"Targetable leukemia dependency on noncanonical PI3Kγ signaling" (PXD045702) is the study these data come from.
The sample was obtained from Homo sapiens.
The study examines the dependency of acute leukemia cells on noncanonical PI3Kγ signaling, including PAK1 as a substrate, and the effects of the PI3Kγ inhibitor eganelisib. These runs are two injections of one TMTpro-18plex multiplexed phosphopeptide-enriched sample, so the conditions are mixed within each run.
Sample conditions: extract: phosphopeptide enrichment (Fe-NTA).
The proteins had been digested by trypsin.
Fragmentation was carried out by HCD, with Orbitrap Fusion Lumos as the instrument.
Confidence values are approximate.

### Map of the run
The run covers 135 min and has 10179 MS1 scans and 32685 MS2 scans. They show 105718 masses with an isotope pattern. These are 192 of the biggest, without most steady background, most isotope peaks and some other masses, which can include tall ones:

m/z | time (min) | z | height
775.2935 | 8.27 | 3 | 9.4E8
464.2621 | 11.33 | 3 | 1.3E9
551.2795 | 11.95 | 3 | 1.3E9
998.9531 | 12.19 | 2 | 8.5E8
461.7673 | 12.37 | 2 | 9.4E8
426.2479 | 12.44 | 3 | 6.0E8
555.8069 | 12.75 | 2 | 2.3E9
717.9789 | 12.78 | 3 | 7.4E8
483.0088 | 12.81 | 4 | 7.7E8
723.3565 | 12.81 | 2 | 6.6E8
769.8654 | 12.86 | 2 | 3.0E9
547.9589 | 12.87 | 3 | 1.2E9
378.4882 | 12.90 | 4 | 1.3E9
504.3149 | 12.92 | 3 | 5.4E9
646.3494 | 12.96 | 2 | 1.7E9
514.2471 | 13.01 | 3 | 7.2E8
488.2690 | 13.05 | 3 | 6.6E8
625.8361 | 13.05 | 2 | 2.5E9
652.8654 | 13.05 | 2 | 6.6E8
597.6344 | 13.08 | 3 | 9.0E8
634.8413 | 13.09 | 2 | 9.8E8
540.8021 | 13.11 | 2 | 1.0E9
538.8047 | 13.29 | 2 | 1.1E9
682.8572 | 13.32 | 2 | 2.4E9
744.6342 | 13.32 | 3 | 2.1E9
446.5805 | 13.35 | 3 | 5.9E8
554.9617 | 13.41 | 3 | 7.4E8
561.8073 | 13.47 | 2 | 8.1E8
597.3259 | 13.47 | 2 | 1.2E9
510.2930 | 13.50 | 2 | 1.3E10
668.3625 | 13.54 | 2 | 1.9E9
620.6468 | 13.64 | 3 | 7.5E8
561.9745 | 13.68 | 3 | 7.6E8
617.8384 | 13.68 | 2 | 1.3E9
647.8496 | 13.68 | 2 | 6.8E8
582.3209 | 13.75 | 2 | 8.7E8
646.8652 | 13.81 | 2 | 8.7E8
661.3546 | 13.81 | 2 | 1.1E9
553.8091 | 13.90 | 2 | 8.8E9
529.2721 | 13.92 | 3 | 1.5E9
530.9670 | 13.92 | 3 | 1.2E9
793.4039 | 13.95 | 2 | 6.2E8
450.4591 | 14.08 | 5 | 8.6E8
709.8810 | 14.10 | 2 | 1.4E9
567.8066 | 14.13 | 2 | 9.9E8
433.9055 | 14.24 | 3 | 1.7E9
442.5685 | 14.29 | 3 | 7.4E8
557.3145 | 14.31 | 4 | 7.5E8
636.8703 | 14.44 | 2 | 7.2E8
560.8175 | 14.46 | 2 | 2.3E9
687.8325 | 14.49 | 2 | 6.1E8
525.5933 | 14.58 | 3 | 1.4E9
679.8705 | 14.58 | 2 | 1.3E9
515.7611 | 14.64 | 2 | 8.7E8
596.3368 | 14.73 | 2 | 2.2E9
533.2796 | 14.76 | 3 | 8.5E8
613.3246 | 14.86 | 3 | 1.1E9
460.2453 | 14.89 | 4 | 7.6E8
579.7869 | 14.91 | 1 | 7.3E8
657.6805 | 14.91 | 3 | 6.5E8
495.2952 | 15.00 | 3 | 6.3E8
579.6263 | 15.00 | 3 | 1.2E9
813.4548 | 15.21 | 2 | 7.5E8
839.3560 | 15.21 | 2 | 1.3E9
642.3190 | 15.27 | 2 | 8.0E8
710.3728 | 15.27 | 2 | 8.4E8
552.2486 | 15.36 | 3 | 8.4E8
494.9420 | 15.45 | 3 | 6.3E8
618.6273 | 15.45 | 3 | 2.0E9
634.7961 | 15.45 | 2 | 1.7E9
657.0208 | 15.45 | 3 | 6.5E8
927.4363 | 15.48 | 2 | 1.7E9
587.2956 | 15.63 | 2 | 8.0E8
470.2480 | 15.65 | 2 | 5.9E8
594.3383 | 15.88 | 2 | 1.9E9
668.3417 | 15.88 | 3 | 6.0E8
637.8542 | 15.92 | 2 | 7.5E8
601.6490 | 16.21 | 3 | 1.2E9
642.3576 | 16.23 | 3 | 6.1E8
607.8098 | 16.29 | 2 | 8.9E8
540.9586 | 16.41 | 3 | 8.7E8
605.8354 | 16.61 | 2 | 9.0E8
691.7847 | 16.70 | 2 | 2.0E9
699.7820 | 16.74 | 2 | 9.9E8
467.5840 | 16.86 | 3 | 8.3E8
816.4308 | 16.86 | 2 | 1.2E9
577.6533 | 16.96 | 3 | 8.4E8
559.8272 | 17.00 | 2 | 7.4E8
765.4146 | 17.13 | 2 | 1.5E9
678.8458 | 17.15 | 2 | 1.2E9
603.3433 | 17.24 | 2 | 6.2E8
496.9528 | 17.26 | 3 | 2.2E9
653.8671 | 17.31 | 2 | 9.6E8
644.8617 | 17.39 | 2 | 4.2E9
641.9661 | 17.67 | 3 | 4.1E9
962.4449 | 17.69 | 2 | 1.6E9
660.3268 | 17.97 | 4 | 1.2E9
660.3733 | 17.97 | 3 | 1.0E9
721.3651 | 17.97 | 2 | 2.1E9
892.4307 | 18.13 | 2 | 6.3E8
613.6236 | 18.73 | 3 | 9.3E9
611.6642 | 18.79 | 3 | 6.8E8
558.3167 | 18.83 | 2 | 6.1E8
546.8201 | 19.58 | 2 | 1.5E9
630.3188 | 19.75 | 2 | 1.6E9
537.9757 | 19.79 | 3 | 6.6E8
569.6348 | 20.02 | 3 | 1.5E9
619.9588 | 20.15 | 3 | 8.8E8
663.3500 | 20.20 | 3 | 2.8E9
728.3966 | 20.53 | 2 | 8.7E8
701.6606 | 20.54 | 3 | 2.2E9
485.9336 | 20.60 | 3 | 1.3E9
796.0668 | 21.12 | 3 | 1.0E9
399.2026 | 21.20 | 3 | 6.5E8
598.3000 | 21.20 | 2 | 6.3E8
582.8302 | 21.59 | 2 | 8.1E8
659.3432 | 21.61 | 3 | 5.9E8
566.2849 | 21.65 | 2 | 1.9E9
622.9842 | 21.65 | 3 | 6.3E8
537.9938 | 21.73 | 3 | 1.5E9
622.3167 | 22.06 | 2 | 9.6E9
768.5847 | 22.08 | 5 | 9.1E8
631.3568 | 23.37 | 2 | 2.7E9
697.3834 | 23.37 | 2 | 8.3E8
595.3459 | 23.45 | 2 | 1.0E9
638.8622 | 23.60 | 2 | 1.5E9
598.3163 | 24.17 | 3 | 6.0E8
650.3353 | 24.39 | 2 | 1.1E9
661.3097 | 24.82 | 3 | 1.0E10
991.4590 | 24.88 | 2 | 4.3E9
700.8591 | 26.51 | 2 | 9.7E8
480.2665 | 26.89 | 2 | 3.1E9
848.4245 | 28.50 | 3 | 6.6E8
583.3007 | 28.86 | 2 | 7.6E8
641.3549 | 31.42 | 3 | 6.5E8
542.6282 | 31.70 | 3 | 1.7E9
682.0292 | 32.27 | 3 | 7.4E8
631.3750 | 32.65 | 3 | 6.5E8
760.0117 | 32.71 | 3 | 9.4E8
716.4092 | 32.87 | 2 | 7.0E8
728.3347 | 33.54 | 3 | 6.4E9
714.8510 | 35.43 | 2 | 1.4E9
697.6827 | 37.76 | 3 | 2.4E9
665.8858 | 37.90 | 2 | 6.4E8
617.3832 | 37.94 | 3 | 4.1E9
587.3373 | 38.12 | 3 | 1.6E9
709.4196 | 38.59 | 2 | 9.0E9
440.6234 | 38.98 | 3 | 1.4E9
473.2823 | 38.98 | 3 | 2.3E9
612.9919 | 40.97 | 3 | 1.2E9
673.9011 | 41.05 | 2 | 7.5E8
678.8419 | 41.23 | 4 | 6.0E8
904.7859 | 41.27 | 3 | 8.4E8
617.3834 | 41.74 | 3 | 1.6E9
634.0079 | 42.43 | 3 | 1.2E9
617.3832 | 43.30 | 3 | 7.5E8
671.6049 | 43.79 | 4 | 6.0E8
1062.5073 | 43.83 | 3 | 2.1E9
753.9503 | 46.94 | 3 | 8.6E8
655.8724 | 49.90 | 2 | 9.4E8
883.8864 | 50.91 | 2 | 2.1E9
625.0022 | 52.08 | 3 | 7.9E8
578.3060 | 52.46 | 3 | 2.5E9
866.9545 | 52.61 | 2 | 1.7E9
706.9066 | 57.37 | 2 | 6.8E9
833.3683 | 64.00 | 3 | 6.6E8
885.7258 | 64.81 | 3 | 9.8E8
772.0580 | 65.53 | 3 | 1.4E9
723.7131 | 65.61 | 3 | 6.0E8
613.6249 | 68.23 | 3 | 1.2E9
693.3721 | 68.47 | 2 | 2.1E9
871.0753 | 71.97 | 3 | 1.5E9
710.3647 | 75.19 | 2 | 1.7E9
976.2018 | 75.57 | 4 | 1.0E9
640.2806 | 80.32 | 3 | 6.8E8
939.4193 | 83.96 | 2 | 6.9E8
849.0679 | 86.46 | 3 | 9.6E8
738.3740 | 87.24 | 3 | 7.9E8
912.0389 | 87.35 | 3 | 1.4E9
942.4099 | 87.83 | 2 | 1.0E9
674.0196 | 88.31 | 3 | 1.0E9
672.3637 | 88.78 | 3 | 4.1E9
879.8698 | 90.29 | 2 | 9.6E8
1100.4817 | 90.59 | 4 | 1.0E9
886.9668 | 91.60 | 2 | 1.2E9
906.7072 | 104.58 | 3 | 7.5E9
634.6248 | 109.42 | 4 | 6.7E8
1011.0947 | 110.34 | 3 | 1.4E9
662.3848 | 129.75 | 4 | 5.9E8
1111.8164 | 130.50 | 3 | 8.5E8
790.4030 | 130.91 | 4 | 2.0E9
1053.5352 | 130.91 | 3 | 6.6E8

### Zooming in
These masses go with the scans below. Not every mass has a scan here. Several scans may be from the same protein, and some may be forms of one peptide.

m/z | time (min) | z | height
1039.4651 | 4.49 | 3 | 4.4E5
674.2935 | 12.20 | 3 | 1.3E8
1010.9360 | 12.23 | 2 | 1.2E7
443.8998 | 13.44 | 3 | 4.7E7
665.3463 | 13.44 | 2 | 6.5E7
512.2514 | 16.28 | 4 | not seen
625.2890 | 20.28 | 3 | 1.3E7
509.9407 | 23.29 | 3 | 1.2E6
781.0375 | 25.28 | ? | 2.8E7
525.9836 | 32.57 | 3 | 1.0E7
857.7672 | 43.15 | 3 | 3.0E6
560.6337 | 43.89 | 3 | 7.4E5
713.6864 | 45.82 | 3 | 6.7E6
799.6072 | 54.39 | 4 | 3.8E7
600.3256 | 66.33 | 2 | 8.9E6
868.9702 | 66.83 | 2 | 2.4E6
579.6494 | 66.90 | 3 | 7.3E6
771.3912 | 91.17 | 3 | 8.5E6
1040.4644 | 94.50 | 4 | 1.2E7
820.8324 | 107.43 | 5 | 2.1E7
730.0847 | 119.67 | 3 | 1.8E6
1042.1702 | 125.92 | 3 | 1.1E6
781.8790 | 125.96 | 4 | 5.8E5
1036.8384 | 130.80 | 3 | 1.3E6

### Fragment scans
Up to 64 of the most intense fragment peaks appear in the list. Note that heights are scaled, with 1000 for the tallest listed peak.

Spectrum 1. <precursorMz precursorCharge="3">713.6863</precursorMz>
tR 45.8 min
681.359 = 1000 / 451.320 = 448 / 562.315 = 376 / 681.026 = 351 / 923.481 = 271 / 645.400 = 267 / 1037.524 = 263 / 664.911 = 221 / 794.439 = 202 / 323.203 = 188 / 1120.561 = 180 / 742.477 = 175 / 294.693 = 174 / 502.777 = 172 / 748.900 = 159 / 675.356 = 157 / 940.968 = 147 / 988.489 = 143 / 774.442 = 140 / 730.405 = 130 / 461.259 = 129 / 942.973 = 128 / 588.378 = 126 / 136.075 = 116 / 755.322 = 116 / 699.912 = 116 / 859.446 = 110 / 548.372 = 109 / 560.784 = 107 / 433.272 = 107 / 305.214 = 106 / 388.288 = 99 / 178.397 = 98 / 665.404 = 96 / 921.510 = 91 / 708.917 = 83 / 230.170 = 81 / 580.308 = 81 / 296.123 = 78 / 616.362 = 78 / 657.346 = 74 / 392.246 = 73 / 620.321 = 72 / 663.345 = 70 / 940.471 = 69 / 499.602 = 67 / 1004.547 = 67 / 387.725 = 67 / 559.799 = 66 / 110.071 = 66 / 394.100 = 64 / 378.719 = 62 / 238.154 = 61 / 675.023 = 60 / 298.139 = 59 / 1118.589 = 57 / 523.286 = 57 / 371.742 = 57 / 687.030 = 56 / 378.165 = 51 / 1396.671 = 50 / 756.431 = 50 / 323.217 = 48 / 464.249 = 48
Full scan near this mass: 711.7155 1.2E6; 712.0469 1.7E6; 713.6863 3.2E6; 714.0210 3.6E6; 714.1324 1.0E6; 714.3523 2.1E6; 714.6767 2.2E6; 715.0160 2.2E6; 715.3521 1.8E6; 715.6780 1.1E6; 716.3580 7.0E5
Ranking:
1. [+304.2071]-SMGTLENT[+79.9663]FEGHK[+304.2071] (99%)
Protein: Mis18-binding protein 1 (MIS18BP1, Q6P0N0)
Labelled peaks: b4 681.359; y1 451.320; precursor-H3PO4+++ 681.026; b6 923.481; y3 645.400; b7 1037.524; b5 794.439; y3++ 323.203; b8-H3PO4 1120.561; y2++ 294.693; y6-H3PO4++ 502.777; y4 774.442; y5++ 461.259; y2 588.378; cleaved tag 305.214; y5 921.510; b3 580.308; b1 392.246; b4-H2O 663.345; y6-H3PO4 1004.547; y4++ 387.725; y7-H3PO4++ 559.799; imm(H) 110.071; y4-H2O++ 378.719; y7-H3PO4 1118.589; b2 523.286; b10-H3PO4 1396.671; y4-H2O 756.431

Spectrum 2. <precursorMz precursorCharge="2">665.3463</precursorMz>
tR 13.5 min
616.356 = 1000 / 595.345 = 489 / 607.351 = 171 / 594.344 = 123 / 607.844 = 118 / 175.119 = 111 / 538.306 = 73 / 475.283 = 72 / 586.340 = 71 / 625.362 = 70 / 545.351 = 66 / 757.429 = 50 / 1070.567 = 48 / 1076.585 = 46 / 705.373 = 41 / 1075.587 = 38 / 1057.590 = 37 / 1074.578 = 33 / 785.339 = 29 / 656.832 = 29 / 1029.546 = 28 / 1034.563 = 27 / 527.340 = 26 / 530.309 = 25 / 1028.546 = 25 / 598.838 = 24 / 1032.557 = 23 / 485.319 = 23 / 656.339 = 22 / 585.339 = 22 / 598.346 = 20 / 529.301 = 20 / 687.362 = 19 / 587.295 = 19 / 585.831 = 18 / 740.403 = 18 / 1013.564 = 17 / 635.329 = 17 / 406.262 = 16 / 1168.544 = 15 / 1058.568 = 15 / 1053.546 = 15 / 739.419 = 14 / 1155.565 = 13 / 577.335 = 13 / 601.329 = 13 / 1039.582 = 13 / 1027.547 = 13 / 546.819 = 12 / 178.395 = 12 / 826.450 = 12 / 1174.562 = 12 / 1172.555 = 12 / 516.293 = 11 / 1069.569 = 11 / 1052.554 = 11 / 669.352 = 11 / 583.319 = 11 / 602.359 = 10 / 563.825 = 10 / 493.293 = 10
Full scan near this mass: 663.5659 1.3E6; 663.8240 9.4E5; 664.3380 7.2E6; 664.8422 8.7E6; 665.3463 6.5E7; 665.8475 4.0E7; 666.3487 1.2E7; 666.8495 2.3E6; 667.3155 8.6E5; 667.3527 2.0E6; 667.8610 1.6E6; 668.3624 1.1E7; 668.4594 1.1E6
Ranking:
1. [+304.2071]-TS[+79.9663]PDTLRR (98%)
Protein: Serine/arginine-rich splicing factor 2 (SRSF2, Q01130)
Labelled peaks: precursor-H3PO4++ 616.356; y1 175.119; b2-H3PO4 475.283; y4 545.351; y6 757.429; b7-H3PO4 1057.590; b4 785.339; precursor-NH3++ 656.832; y4-H2O 527.340; precursor-H2O++ 656.339; b7-H3PO4++ 529.301; b4-H3PO4 687.362; y6-NH3 740.403; b1 406.262; y6-H2O 739.419; b7 1155.565; y7-H3PO4 826.450; int PDTLR 583.319

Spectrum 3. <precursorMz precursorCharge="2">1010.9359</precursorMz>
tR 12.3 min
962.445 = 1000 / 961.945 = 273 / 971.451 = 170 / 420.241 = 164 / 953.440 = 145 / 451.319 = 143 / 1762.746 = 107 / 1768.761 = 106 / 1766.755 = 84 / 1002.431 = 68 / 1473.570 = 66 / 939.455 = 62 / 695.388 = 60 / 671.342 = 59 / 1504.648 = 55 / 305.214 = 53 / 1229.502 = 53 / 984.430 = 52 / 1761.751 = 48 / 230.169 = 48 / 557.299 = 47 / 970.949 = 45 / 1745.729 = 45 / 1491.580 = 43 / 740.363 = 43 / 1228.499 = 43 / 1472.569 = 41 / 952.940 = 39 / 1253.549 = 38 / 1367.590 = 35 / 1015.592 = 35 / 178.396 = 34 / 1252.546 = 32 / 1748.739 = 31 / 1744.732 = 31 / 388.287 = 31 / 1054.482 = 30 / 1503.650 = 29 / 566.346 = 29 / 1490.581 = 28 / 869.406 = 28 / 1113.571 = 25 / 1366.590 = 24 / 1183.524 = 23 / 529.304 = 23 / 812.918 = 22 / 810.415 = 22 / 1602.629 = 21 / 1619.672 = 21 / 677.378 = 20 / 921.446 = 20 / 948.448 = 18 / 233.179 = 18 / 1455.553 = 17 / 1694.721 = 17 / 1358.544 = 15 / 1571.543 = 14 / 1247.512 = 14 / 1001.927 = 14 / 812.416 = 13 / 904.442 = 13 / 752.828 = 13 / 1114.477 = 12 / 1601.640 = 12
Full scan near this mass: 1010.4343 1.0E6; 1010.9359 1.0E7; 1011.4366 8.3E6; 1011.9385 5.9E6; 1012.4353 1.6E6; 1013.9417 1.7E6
Ranking:
1. [+304.2071]-DHNS[+79.9663]EDEDEDK[+304.2071] (99%)
Protein: Pre-mRNA-splicing factor SLU7 (SLU7, O95391)
Labelled peaks: precursor-H3PO4++ 961.945; b1 420.241; y1 451.319; b10-H3PO4 isotope 1473.570; y5 939.455; y3 695.388; b3 671.342; cleaved tag 305.214; b8-H3PO4 isotope 1229.502; b6-H3PO4 984.430; b2 557.299; b4-H3PO4 740.363; b8-H3PO4 1228.499; b10-H3PO4 1472.569; y8-H3PO4 isotope 1253.549; y9-H3PO4 isotope 1367.590; y8-H3PO4 1252.546; y6 1054.482; y10-H3PO4 1503.650; y2 566.346; b5-H3PO4 869.406; y9-H3PO4 1366.590; y7 1183.524; a2 529.304; y4 810.415; y3-H2O 677.378; y5-H2O 921.446; precursor-H2O++ 1001.927

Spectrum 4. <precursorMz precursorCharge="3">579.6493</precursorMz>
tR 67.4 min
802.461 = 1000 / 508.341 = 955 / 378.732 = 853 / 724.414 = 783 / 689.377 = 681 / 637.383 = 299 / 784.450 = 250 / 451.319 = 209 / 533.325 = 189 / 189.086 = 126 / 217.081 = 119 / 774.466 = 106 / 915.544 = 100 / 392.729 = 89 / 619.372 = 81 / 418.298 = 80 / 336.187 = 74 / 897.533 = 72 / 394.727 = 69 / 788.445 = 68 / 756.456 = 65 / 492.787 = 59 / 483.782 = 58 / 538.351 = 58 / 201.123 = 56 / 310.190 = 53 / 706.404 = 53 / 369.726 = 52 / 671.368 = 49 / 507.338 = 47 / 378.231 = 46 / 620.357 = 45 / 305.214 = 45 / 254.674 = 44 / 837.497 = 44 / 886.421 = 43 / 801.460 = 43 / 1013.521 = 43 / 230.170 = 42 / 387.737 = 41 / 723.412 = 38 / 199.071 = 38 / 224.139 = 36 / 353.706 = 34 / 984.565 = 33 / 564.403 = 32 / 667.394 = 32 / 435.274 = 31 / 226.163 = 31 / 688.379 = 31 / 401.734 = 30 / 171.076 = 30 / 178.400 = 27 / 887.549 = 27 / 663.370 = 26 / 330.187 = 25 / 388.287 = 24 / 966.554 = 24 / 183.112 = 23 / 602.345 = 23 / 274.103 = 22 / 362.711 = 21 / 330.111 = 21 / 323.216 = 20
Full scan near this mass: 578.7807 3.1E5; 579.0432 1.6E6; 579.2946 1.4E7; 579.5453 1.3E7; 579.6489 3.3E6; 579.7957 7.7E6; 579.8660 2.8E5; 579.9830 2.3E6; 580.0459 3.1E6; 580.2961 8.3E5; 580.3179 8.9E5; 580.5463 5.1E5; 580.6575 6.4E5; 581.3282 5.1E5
Ranking:
1. [+304.2071]-LDSS[+79.9663]IISEGK[+304.2071] (90%)
2. [+304.2071]-LDS[+79.9663]SIISEGK[+304.2071] (5%)
The fragments leave the site open.
Protein: Cell division cycle protein 27 homolog (CDC27, P30260)
Labelled peaks, assuming the first: b5-H3PO4 802.461; y2 508.341; y4 724.414; b4-H3PO4 689.377; y3 637.383; y1 451.319; b2 533.325; int SE-CO 189.086; int SE 217.081; b6-H3PO4 915.544; y3-H2O 619.372; b1 418.298; int IS 201.123; y3-H2O++ 310.190; y4-H2O 706.404; b3 620.357; cleaved tag 305.214; y2++ 254.674; y5 837.497; b6 1013.521; int SE-H2O 199.071; y4-H2O++ 353.706; y1++ 226.163; int IS-H2O 183.112; b3-H2O 602.345; int SEG 274.103; y4++ 362.711

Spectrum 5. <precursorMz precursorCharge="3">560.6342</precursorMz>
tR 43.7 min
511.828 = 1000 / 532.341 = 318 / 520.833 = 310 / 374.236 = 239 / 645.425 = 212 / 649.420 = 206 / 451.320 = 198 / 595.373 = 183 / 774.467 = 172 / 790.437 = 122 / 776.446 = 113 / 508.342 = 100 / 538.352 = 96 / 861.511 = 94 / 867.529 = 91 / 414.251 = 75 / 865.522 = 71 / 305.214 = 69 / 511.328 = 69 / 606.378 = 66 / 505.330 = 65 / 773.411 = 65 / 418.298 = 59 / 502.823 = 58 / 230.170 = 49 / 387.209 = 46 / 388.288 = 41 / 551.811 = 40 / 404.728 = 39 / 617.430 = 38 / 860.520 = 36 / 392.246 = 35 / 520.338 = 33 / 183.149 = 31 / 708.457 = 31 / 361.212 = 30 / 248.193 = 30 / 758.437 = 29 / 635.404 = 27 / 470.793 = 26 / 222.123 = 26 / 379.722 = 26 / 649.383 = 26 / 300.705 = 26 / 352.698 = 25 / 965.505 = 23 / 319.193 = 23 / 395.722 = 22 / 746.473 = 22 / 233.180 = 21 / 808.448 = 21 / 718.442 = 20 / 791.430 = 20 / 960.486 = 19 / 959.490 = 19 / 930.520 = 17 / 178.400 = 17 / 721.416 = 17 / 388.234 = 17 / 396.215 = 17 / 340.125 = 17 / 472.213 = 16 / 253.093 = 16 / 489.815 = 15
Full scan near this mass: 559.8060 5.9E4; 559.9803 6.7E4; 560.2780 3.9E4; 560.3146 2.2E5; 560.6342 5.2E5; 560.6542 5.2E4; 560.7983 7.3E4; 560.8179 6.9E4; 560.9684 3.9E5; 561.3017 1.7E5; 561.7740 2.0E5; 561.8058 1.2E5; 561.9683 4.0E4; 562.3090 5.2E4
Ranking:
1. [+304.2071]-LNLESS[+79.9663]NSK[+304.2071] (90%)
Protein: Cell division cycle protein 27 homolog (CDC27, P30260)
Labelled peaks: b2 532.341; b3 645.425; y1 451.320; b4 774.467; y2 538.352; cleaved tag 305.214; b1 418.298; y5-H3PO4++ 404.728; a3 617.430; y2-H2O 520.338; y4-H3PO4++ 361.212; a4 746.473; y5-H3PO4 808.448; b6-H3PO4 930.520; y4-H3PO4 721.416

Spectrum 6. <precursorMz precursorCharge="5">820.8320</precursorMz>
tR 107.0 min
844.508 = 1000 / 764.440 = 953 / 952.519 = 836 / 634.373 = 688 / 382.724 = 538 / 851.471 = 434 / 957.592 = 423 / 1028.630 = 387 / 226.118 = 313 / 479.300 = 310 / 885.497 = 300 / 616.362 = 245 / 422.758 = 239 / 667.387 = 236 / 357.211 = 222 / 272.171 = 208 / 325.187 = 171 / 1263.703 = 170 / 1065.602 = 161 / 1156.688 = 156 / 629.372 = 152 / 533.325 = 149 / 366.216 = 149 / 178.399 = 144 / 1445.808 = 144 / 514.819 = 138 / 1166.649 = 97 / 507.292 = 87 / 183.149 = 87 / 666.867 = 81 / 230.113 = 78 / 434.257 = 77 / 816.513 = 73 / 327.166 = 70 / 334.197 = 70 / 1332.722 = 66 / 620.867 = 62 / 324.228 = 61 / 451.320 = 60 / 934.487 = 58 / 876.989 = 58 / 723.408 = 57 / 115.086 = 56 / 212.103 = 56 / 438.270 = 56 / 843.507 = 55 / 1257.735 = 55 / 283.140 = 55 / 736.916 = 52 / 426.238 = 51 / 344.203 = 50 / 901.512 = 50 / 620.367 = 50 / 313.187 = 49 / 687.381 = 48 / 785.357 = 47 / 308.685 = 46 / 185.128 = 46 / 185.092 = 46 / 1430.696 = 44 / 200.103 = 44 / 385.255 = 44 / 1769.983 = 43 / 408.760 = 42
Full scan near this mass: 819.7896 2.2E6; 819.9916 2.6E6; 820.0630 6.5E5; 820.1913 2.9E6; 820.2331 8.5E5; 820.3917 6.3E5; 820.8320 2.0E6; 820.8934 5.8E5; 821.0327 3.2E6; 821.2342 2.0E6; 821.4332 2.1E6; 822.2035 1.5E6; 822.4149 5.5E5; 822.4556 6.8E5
Ranking:
1. [+304.2071]-EVTPILAQTQSSGPQTSTTPQVLS[+79.9663]PTITSPPNALPR with an M+1 precursor (98%)
Protein: Cell division cycle protein 27 homolog (CDC27, P30260)
Labelled peaks: b5 844.508; y7 764.440; y9 952.519; b3 634.373; y7++ 382.724; y8 851.471; b6 957.592; b7 1028.630; int PQ 226.118; y17-H3PO4++ 885.497; b3-H2O 616.362; y6 667.387; y2 272.171; int PQV 325.187; y12 1263.703; y10 1065.602; b8 1156.688; b2 533.325; y14-H3PO4 1445.808; y11 1166.649; y13-H3PO4++ 666.867; int QT 230.113; b1 434.257; a5 816.513; int PQT 327.166; y6++ 334.197; y13-H3PO4 1332.722; int PIL 324.228; y17++ 934.487; y14-H3PO4++ 723.408; int PN 212.103; int PQVL 438.270; b9 1257.735; int GPQ 283.140; y8++ 426.238; int LAQ 313.187; int LA 185.128; int SP 185.092; y13 1430.696; int AQ 200.103; y3 385.255; y17-H3PO4 1769.983

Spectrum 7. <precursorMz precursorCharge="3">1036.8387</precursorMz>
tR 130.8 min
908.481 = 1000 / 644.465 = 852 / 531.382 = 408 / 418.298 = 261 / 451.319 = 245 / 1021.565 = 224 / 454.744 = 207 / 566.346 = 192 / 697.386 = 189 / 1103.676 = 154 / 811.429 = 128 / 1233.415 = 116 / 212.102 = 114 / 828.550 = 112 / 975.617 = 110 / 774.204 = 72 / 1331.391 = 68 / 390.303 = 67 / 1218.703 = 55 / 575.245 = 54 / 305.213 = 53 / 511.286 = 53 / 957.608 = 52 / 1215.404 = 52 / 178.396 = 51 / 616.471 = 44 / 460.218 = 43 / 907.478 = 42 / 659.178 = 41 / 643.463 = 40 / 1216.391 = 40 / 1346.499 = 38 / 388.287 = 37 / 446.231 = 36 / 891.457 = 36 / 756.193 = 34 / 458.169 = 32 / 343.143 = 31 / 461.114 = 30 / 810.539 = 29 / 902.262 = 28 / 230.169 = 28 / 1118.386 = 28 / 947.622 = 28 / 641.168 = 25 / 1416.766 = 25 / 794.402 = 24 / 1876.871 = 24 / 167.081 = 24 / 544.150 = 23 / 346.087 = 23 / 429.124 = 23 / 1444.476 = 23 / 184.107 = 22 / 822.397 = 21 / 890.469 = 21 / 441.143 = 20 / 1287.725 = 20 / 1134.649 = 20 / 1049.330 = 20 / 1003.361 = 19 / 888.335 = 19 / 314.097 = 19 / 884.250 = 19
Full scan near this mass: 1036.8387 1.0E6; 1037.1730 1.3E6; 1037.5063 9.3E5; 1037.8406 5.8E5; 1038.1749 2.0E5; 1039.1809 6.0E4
Ranking:
1. [+304.2071]-ILLPSFQDS[+79.9663]EDDDDILPNMDK[+304.2071] (99%)
Protein: Mis18-binding protein 1 (MIS18BP1, Q6P0N0)
Labelled peaks: y5 908.481; b3 644.465; b2 531.382; b1 418.298; y1 451.319; y6 1021.565; y5++ 454.744; y2 566.346; y3 697.386; b7 1103.676; y4 811.429; int PN 212.102; b5 828.550; b6 975.617; a1 390.303; b8 1218.703; int PSFQD 575.245; cleaved tag 305.213; y6++ 511.286; b6-H2O 957.608; a3 616.471; int PSFQ 460.218; y5-NH3++ 446.231; y5-NH3 891.457; int PNMD 458.169; int PNM 343.143; int DDDD 461.114; b5-H2O 810.539; a6 947.622; b10-H3PO4 1416.766; y4-NH3 794.402; b14-H3PO4 1876.871; int DDD 346.087; int PN-CO 184.107; y5-H2O 890.469; b9-H3PO4 1287.725; y7 1134.649

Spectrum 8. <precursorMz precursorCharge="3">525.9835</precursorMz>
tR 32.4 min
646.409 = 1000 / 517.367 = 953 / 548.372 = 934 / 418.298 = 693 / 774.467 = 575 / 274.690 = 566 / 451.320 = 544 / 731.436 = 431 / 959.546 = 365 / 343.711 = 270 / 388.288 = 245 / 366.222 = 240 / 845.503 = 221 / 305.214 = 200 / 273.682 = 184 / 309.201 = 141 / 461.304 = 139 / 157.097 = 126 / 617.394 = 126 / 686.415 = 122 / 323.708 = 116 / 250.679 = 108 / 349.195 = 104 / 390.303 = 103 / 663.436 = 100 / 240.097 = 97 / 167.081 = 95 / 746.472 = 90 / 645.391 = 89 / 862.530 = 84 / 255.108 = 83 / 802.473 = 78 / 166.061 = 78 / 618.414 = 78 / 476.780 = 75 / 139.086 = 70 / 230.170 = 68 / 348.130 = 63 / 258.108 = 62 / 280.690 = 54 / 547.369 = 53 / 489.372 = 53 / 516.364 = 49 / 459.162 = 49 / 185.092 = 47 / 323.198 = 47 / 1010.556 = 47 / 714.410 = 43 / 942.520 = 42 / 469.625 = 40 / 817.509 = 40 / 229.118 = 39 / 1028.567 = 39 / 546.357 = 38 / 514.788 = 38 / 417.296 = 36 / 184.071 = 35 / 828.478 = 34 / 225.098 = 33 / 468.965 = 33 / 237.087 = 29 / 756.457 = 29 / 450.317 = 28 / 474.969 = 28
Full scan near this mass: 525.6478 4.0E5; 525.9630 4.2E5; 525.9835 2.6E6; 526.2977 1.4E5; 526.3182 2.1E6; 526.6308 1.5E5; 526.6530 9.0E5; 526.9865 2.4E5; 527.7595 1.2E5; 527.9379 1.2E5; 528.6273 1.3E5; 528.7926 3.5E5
Ranking:
1. [+304.2071]-LVEQANS[-18.0106]PK[+304.2071] (90%)
Protein: Pre-mRNA-splicing factor SLU7 (SLU7, O95391)
Labelled peaks: b3 646.409; b2 517.367; y2 548.372; b1 418.298; b4 774.467; y2++ 274.690; y1 451.320; y4 731.436; b6 959.546; y4++ 366.222; b5 845.503; cleaved tag 305.214; y3++ 309.201; y3 617.394; a1 390.303; int EQ-H2O 240.097; int S[-18.0106]P 167.081; a4 746.472; int ANS[-18.0106] 255.108; y5 802.473; int NS[-18.0106]-H2O 166.061; a3 618.414; int S[-18.0106]P-CO 139.086; int EQ 258.108; a2 489.372; b7-H2O 1010.556; y4-NH3 714.410; b6-NH3 942.520; a5 817.509; int VE 229.118; b7 1028.567; int NS[-18.0106] 184.071; b5-NH3 828.478; b4-H2O 756.457

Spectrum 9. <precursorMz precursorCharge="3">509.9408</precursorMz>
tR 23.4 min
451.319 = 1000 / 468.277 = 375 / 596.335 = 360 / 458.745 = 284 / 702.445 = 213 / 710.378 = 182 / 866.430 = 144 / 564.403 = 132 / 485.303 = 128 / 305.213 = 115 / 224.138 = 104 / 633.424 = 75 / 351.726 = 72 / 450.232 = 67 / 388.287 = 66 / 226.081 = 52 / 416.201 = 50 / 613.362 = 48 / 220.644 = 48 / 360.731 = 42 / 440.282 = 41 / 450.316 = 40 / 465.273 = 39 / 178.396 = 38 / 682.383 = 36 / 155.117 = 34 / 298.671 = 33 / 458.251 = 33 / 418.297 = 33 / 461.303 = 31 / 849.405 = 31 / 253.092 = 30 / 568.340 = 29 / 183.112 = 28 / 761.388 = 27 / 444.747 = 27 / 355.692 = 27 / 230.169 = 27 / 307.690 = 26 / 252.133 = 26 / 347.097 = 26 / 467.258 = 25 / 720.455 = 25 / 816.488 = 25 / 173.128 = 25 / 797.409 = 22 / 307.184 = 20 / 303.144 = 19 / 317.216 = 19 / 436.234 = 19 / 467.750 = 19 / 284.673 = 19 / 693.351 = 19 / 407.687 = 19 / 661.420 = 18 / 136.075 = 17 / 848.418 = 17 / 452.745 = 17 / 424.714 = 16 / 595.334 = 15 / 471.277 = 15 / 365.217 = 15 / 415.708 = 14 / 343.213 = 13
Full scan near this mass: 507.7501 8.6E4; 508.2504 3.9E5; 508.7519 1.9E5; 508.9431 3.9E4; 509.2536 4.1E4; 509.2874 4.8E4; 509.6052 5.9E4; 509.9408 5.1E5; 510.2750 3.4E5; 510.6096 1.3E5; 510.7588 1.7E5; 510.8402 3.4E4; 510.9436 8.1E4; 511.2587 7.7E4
Ranking:
1. [+304.2071]-YQNSS[+79.9663]LK[+304.2071] (99%)
Protein: Mis18-binding protein 1 (MIS18BP1, Q6P0N0)
Labelled peaks: y1 451.319; b1 468.277; b2 596.335; b3 710.378; b5-H3PO4 866.430; y2 564.403; cleaved tag 305.213; y3-H3PO4 633.424; y4-H3PO4++ 360.731; a1 440.282; a3 682.383; a2 568.340; y4-H3PO4 720.455; b4 797.409; y3-H3PO4++ 317.216; b3-NH3 693.351; imm(Y) 136.075

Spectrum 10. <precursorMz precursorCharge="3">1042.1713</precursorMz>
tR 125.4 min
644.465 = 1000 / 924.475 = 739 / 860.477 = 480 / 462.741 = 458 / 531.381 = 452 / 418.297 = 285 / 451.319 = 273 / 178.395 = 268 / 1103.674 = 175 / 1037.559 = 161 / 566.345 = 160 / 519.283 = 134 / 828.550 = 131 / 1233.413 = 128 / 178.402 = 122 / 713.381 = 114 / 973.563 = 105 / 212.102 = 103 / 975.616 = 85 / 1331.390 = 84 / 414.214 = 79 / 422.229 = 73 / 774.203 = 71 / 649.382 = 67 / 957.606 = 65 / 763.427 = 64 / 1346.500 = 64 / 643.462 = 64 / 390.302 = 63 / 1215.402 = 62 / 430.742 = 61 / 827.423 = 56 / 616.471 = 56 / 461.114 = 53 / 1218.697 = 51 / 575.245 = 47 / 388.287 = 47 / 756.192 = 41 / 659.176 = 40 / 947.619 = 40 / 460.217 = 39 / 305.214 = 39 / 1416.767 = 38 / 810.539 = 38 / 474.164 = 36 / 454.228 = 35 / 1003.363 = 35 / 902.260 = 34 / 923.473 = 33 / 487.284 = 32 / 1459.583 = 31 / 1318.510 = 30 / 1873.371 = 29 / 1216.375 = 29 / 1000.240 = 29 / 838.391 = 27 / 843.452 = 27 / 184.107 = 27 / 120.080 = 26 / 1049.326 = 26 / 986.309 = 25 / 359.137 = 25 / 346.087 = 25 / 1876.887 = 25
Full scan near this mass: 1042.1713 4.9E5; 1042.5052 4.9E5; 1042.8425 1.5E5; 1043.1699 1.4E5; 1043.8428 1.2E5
Relative to scan 7, this peptide measures about 16.00 Da heavier. Recurring here: scan 7's b2, b3, b5, b6, b7, b8, y1 and y2. Moved by the same mass, divided by the ion's charge: scan 7's y3 to 713.381, y4 to 827.423, y5 to 924.475, y5++ to 462.741, y6 to 1037.559.
Ranking:
1. [+304.2071]-ILLPSFQDS[+79.9663]EDDDDILPNM[+15.9949]DK[+304.2071] (99%)
Protein: Mis18-binding protein 1 (MIS18BP1, Q6P0N0)
Labelled peaks: b3 644.465; y5 924.475; y5-CH4SO 860.477; y5++ 462.741; b2 531.381; b1 418.297; y1 451.319; b7 1103.674; y6 1037.559; y2 566.345; y6++ 519.283; b5 828.550; y3 713.381; y6-CH4SO 973.563; int PN 212.102; b6 975.616; y4++ 414.214; y3-CH4SO 649.382; b6-H2O 957.606; y4-CH4SO 763.427; a1 390.302; y5-CH4SO++ 430.742; y4 827.423; a3 616.471; int DDDD 461.114; b8 1218.697; int PSFQD 575.245; a6 947.619; int PSFQ 460.217; cleaved tag 305.214; b10-H3PO4 1416.767; b5-H2O 810.539; int PNM[+15.9949]D 474.164; y5-NH3++ 454.228; y6-CH4SO++ 487.284; int PN-CO 184.107; imm(F) 120.080; int PNM[+15.9949] 359.137; int DDD 346.087; b14-H3PO4 1876.887

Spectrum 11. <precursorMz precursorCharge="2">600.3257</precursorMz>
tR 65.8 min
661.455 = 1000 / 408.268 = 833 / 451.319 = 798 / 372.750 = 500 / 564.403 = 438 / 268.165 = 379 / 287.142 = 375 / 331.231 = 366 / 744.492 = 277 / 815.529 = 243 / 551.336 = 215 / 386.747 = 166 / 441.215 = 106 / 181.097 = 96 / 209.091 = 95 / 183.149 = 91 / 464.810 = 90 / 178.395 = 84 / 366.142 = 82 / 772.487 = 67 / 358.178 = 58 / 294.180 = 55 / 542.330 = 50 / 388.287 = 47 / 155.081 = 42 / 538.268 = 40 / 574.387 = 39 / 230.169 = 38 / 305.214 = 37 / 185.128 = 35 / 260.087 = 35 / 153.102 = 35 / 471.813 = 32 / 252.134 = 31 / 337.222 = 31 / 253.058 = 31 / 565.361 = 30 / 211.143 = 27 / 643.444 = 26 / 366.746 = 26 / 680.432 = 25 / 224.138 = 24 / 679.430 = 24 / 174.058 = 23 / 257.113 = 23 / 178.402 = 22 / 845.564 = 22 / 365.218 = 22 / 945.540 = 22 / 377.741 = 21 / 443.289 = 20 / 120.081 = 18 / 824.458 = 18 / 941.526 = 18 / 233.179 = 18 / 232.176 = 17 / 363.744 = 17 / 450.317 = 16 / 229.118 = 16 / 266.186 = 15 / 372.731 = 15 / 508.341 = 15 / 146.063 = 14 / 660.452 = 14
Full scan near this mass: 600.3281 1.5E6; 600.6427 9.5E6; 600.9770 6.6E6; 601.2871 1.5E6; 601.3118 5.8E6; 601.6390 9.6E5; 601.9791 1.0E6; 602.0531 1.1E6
Ranking:
1. [+42.0106]-MIAT[+79.9663]PLK[+304.2071] (99%)
Protein: Mis18-binding protein 1 (MIS18BP1, Q6P0N0)
Labelled peaks: y3 661.455; y5-H3PO4++ 408.268; y1 451.319; y4-H3PO4++ 372.750; y2 564.403; b2 287.142; y4-H3PO4 744.492; y5-H3PO4 815.529; precursor-H3PO4++ 551.336; b4-H3PO4 441.215; int PL-CO 183.149; y6-H3PO4++ 464.810; int IAT[+79.9663] 366.142; b3 358.178; b5-H3PO4 538.268; cleaved tag 305.214; int IA 185.128; int AT[+79.9663] 253.058; int PL 211.143; y3-H2O 643.444; b1 174.058; y4-H2O 824.458; a1 146.063

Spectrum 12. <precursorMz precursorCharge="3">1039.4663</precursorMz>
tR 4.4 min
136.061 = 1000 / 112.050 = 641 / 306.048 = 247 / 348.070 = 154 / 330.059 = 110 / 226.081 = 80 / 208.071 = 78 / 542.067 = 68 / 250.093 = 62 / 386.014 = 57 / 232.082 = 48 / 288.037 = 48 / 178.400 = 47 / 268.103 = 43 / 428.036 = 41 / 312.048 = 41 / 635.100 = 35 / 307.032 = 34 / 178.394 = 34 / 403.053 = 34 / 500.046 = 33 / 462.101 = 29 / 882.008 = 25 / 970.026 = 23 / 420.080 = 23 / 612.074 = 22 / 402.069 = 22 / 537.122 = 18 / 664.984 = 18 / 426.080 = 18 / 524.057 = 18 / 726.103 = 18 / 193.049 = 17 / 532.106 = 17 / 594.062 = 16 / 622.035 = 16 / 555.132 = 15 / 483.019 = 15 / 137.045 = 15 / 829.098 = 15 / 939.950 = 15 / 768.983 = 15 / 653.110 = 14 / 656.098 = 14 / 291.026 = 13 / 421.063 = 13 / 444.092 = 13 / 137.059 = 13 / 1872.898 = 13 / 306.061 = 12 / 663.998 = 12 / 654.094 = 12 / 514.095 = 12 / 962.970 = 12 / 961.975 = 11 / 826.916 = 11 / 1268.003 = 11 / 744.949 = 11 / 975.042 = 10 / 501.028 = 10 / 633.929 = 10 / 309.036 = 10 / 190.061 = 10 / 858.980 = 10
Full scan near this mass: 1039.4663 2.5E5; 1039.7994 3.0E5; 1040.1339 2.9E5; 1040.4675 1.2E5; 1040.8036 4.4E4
Ranking: unknown

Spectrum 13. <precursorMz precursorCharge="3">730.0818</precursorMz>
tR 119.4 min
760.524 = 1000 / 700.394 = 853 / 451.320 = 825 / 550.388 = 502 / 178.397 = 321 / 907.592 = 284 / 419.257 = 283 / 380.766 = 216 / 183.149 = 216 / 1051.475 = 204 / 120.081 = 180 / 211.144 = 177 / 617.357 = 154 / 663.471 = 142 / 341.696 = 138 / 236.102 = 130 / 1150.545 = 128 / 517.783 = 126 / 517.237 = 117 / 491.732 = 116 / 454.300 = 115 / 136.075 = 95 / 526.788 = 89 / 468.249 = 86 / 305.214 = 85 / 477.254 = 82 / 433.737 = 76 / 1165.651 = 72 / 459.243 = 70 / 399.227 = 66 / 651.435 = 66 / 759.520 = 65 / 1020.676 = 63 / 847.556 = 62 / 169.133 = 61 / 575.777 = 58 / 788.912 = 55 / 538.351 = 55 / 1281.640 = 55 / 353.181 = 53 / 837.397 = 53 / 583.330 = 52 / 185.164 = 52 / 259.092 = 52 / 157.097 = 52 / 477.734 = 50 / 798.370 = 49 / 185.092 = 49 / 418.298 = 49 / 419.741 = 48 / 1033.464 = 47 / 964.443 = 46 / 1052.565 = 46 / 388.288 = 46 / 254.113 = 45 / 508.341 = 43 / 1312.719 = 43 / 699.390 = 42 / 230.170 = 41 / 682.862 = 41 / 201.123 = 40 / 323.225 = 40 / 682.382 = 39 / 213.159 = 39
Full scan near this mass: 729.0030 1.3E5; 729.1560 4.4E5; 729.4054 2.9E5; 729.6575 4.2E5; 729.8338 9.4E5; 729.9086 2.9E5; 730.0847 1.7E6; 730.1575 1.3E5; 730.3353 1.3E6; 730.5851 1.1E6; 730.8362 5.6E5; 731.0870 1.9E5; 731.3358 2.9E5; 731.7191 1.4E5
Ranking:
1. [+304.2071]-NPTT[+79.9663]PSSVIFPLVK[+304.2071] (98%)
Protein: Mis18-binding protein 1 (MIS18BP1, Q6P0N0)
Labelled peaks: y4 760.524; b4-H3PO4 700.394; y1 451.320; y2 550.388; y5 907.592; b1 419.257; y4++ 380.766; int PL-CO 183.149; b7-H2O 1051.475; imm(F) 120.081; int PL 211.144; b3 617.357; y3 663.471; b8-H2O 1150.545; y5++ 454.300; cleaved tag 305.214; y6 1020.676; b9 1281.640; int VI-CO 185.164; int PS-CO 157.097; b4 798.370; int PS 185.092; b6-H2O 964.443; int VI 213.159

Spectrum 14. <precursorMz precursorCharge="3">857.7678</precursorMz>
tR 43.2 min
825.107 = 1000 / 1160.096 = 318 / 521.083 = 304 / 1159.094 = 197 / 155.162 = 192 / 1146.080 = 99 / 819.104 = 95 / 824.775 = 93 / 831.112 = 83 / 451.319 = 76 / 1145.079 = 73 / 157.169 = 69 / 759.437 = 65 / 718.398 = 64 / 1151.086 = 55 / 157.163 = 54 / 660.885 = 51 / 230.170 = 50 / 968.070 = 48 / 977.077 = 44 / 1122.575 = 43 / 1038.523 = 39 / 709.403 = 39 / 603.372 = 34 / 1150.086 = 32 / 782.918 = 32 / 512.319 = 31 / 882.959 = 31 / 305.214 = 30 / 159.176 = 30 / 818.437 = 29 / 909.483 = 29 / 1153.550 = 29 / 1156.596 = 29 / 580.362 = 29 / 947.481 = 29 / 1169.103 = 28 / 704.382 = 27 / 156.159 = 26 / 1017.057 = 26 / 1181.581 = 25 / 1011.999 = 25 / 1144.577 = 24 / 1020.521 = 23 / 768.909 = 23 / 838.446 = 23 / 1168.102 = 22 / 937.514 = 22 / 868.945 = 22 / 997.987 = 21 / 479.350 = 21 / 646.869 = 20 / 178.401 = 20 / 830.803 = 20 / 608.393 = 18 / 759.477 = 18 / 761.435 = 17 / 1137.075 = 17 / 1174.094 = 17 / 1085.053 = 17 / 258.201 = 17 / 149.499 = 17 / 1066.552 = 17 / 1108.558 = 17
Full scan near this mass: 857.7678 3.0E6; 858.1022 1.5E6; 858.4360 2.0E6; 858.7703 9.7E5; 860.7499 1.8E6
Ranking:
1. [+304.2071]-S[+79.9663]AIS[+79.9663]IAEDEEWK[+304.2071]RLR (40%)
2. [+304.2071]-S[+79.9663]AIS[+79.9663]LAEDEEWK[+304.2071]RIR (40%)
I/L variants: identical fragment masses.
Protein: Cytochrome P450 3A4 (CYP3A4, P08684) (or a close relative), if the peptide is right
Labelled peaks, assuming the first: precursor-H3PO4+++ 825.107; y8++ 718.398; y7++ 660.885; b7-H3PO4 1038.523; y8-H2O++ 709.403; b14-H3PO4++ 1150.086; y9++ 782.918; cleaved tag 305.214; y10++ 818.437; b6-H3PO4 909.483; b8-H3PO4 1153.550; b5-H3PO4 838.446

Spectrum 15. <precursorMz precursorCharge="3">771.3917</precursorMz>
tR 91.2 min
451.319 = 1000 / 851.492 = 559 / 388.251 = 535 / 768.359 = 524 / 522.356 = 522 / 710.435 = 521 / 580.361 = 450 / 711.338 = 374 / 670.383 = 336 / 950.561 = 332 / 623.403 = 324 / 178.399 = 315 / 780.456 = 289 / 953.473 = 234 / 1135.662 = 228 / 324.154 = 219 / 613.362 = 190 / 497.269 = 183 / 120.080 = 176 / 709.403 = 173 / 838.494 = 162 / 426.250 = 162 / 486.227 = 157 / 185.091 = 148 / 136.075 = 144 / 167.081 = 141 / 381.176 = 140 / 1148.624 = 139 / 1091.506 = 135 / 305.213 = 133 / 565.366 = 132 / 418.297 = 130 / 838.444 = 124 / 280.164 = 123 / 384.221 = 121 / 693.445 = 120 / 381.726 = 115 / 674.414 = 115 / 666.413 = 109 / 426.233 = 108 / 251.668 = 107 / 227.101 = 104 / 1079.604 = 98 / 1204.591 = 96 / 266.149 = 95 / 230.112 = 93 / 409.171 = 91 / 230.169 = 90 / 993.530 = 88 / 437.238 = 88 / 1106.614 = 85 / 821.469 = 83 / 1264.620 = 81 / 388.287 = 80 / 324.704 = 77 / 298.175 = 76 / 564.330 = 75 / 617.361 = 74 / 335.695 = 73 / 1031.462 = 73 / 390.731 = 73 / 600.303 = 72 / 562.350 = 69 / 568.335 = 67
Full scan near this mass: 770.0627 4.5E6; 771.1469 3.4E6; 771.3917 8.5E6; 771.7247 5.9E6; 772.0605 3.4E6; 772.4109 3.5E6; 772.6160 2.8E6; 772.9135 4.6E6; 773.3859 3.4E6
Ranking:
1. [+304.2071]-LFTNAVES[+79.9663]LDEEEK[+304.2071] (99%)
Protein: Mis18-binding protein 1 (MIS18BP1, Q6P0N0)
Labelled peaks: y1 451.319; b5 851.492; y2 580.361; b6 950.561; b4 780.456; y5 953.473; imm(F) 120.080; y3 709.403; b8-H3PO4 1148.624; cleaved tag 305.213; b2 565.366; b1 418.297; y4 838.444; b3 666.413; b7 1079.604; y8-H3PO4 1264.620; y2-H2O 562.350

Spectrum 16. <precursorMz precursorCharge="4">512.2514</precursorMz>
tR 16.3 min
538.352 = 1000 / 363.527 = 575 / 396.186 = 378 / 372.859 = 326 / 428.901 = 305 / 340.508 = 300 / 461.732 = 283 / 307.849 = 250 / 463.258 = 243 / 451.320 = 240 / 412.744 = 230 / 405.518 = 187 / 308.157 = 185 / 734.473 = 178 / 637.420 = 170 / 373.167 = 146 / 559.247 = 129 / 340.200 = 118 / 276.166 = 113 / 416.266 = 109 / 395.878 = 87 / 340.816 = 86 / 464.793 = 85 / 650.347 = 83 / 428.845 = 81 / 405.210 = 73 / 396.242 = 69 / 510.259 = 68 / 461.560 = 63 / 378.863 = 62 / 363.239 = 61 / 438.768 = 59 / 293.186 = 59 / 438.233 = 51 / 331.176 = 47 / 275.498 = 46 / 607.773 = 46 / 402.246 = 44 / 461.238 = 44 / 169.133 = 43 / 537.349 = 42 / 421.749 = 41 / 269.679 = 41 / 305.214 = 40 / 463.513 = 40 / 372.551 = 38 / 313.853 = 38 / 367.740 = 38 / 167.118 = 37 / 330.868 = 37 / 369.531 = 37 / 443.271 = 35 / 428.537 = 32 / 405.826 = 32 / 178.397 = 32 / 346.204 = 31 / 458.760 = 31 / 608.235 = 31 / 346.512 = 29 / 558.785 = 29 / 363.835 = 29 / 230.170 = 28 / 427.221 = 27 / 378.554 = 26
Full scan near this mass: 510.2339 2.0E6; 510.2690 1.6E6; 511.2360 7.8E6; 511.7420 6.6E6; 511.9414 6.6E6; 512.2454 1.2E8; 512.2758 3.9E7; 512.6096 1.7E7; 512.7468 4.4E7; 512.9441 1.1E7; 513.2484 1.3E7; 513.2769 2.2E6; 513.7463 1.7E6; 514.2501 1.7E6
Ranking:
1. [+304.2071]-S[+79.9663]RS[+79.9663]RS[+79.9663]PPPVSK[+304.2071] (98%)
Protein: Serine/arginine-rich splicing factor 2 (SRSF2, Q01130)
Labelled peaks: y2 538.352; y1 451.320; y4 734.473; y3 637.420; b6-H3PO4++ 559.247; y5++ 416.266; y6++ 464.793; b7-H3PO4++ 607.773; y2++ 269.679; cleaved tag 305.214; y4++ 367.740; b6+++ 405.826; b6++ 608.235; b4-H3PO4++ 427.221

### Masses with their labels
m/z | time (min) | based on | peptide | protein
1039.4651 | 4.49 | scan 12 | unlabelled | -
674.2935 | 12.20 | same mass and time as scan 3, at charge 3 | [+304.2071]-DHNS[+79.9663]EDEDEDK[+304.2071] | SLU7
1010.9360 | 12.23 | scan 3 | [+304.2071]-DHNS[+79.9663]EDEDEDK[+304.2071] | SLU7
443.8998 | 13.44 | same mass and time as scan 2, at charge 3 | [+304.2071]-TS[+79.9663]PDTLRR | SRSF2
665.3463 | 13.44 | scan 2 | [+304.2071]-TS[+79.9663]PDTLRR | SRSF2
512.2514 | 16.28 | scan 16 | [+304.2071]-S[+79.9663]RS[+79.9663]RS[+79.9663]PPPVSK[+304.2071] | SRSF2
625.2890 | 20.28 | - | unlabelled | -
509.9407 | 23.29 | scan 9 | [+304.2071]-YQNSS[+79.9663]LK[+304.2071] | MIS18BP1
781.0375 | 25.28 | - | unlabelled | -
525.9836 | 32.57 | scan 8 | [+304.2071]-LVEQANS[-18.0106]PK[+304.2071] | SLU7
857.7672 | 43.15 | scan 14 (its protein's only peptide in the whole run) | [+304.2071]-S[+79.9663]AIS[+79.9663]IAEDEEWK[+304.2071]RLR (only a guess) | CYP3A4 (or a close relative), if the peptide is right (rests on one peptide)
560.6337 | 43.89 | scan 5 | [+304.2071]-LNLESS[+79.9663]NSK[+304.2071] | CDC27
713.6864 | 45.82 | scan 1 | [+304.2071]-SMGTLENT[+79.9663]FEGHK[+304.2071] | MIS18BP1
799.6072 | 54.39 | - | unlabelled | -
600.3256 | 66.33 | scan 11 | [+42.0106]-MIAT[+79.9663]PLK[+304.2071] | MIS18BP1
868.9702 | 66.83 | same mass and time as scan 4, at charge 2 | [+304.2071]-LDSS[+79.9663]IISEGK[+304.2071] (site uncertain) | CDC27
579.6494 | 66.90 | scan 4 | [+304.2071]-LDSS[+79.9663]IISEGK[+304.2071] (site uncertain) | CDC27
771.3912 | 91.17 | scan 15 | [+304.2071]-LFTNAVES[+79.9663]LDEEEK[+304.2071] | MIS18BP1
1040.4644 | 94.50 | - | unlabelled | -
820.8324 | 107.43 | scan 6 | [+304.2071]-EVTPILAQTQSSGPQTSTTPQVLS[+79.9663]PTITSPPNALPR with an M+1 precursor | CDC27
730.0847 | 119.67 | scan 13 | [+304.2071]-NPTT[+79.9663]PSSVIFPLVK[+304.2071] | MIS18BP1
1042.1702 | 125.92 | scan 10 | [+304.2071]-ILLPSFQDS[+79.9663]EDDDDILPNM[+15.9949]DK[+304.2071] | MIS18BP1
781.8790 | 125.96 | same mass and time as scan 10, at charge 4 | [+304.2071]-ILLPSFQDS[+79.9663]EDDDDILPNM[+15.9949]DK[+304.2071] | MIS18BP1
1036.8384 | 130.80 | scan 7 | [+304.2071]-ILLPSFQDS[+79.9663]EDDDDILPNMDK[+304.2071] | MIS18BP1

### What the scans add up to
- Scans 1, 7, 9, 10, 11, 13 and 15: 6 peptides of Mis18-binding protein 1 (MIS18BP1, Q6P0N0). These scans cover residues 1-7, 48-54, 695-707, 1000-1034 and 1109-1122 of its 1132 residues.
- Scans 2 and 16: 2 peptides of Serine/arginine-rich splicing factor 2 (SRSF2, Q01130). These scans cover residues 25-32 and 187-197 of its 221 residues.
- Scans 3 and 8: 2 peptides of Pre-mRNA-splicing factor SLU7 (SLU7, O95391). These scans cover residues 209-217 and 232-242 of its 586 residues.
- Scans 4, 5 and 6: 3 peptides of Cell division cycle protein 27 homolog (CDC27, P30260). These scans cover residues 215-223, 341-376 and 432-441 of its 824 residues.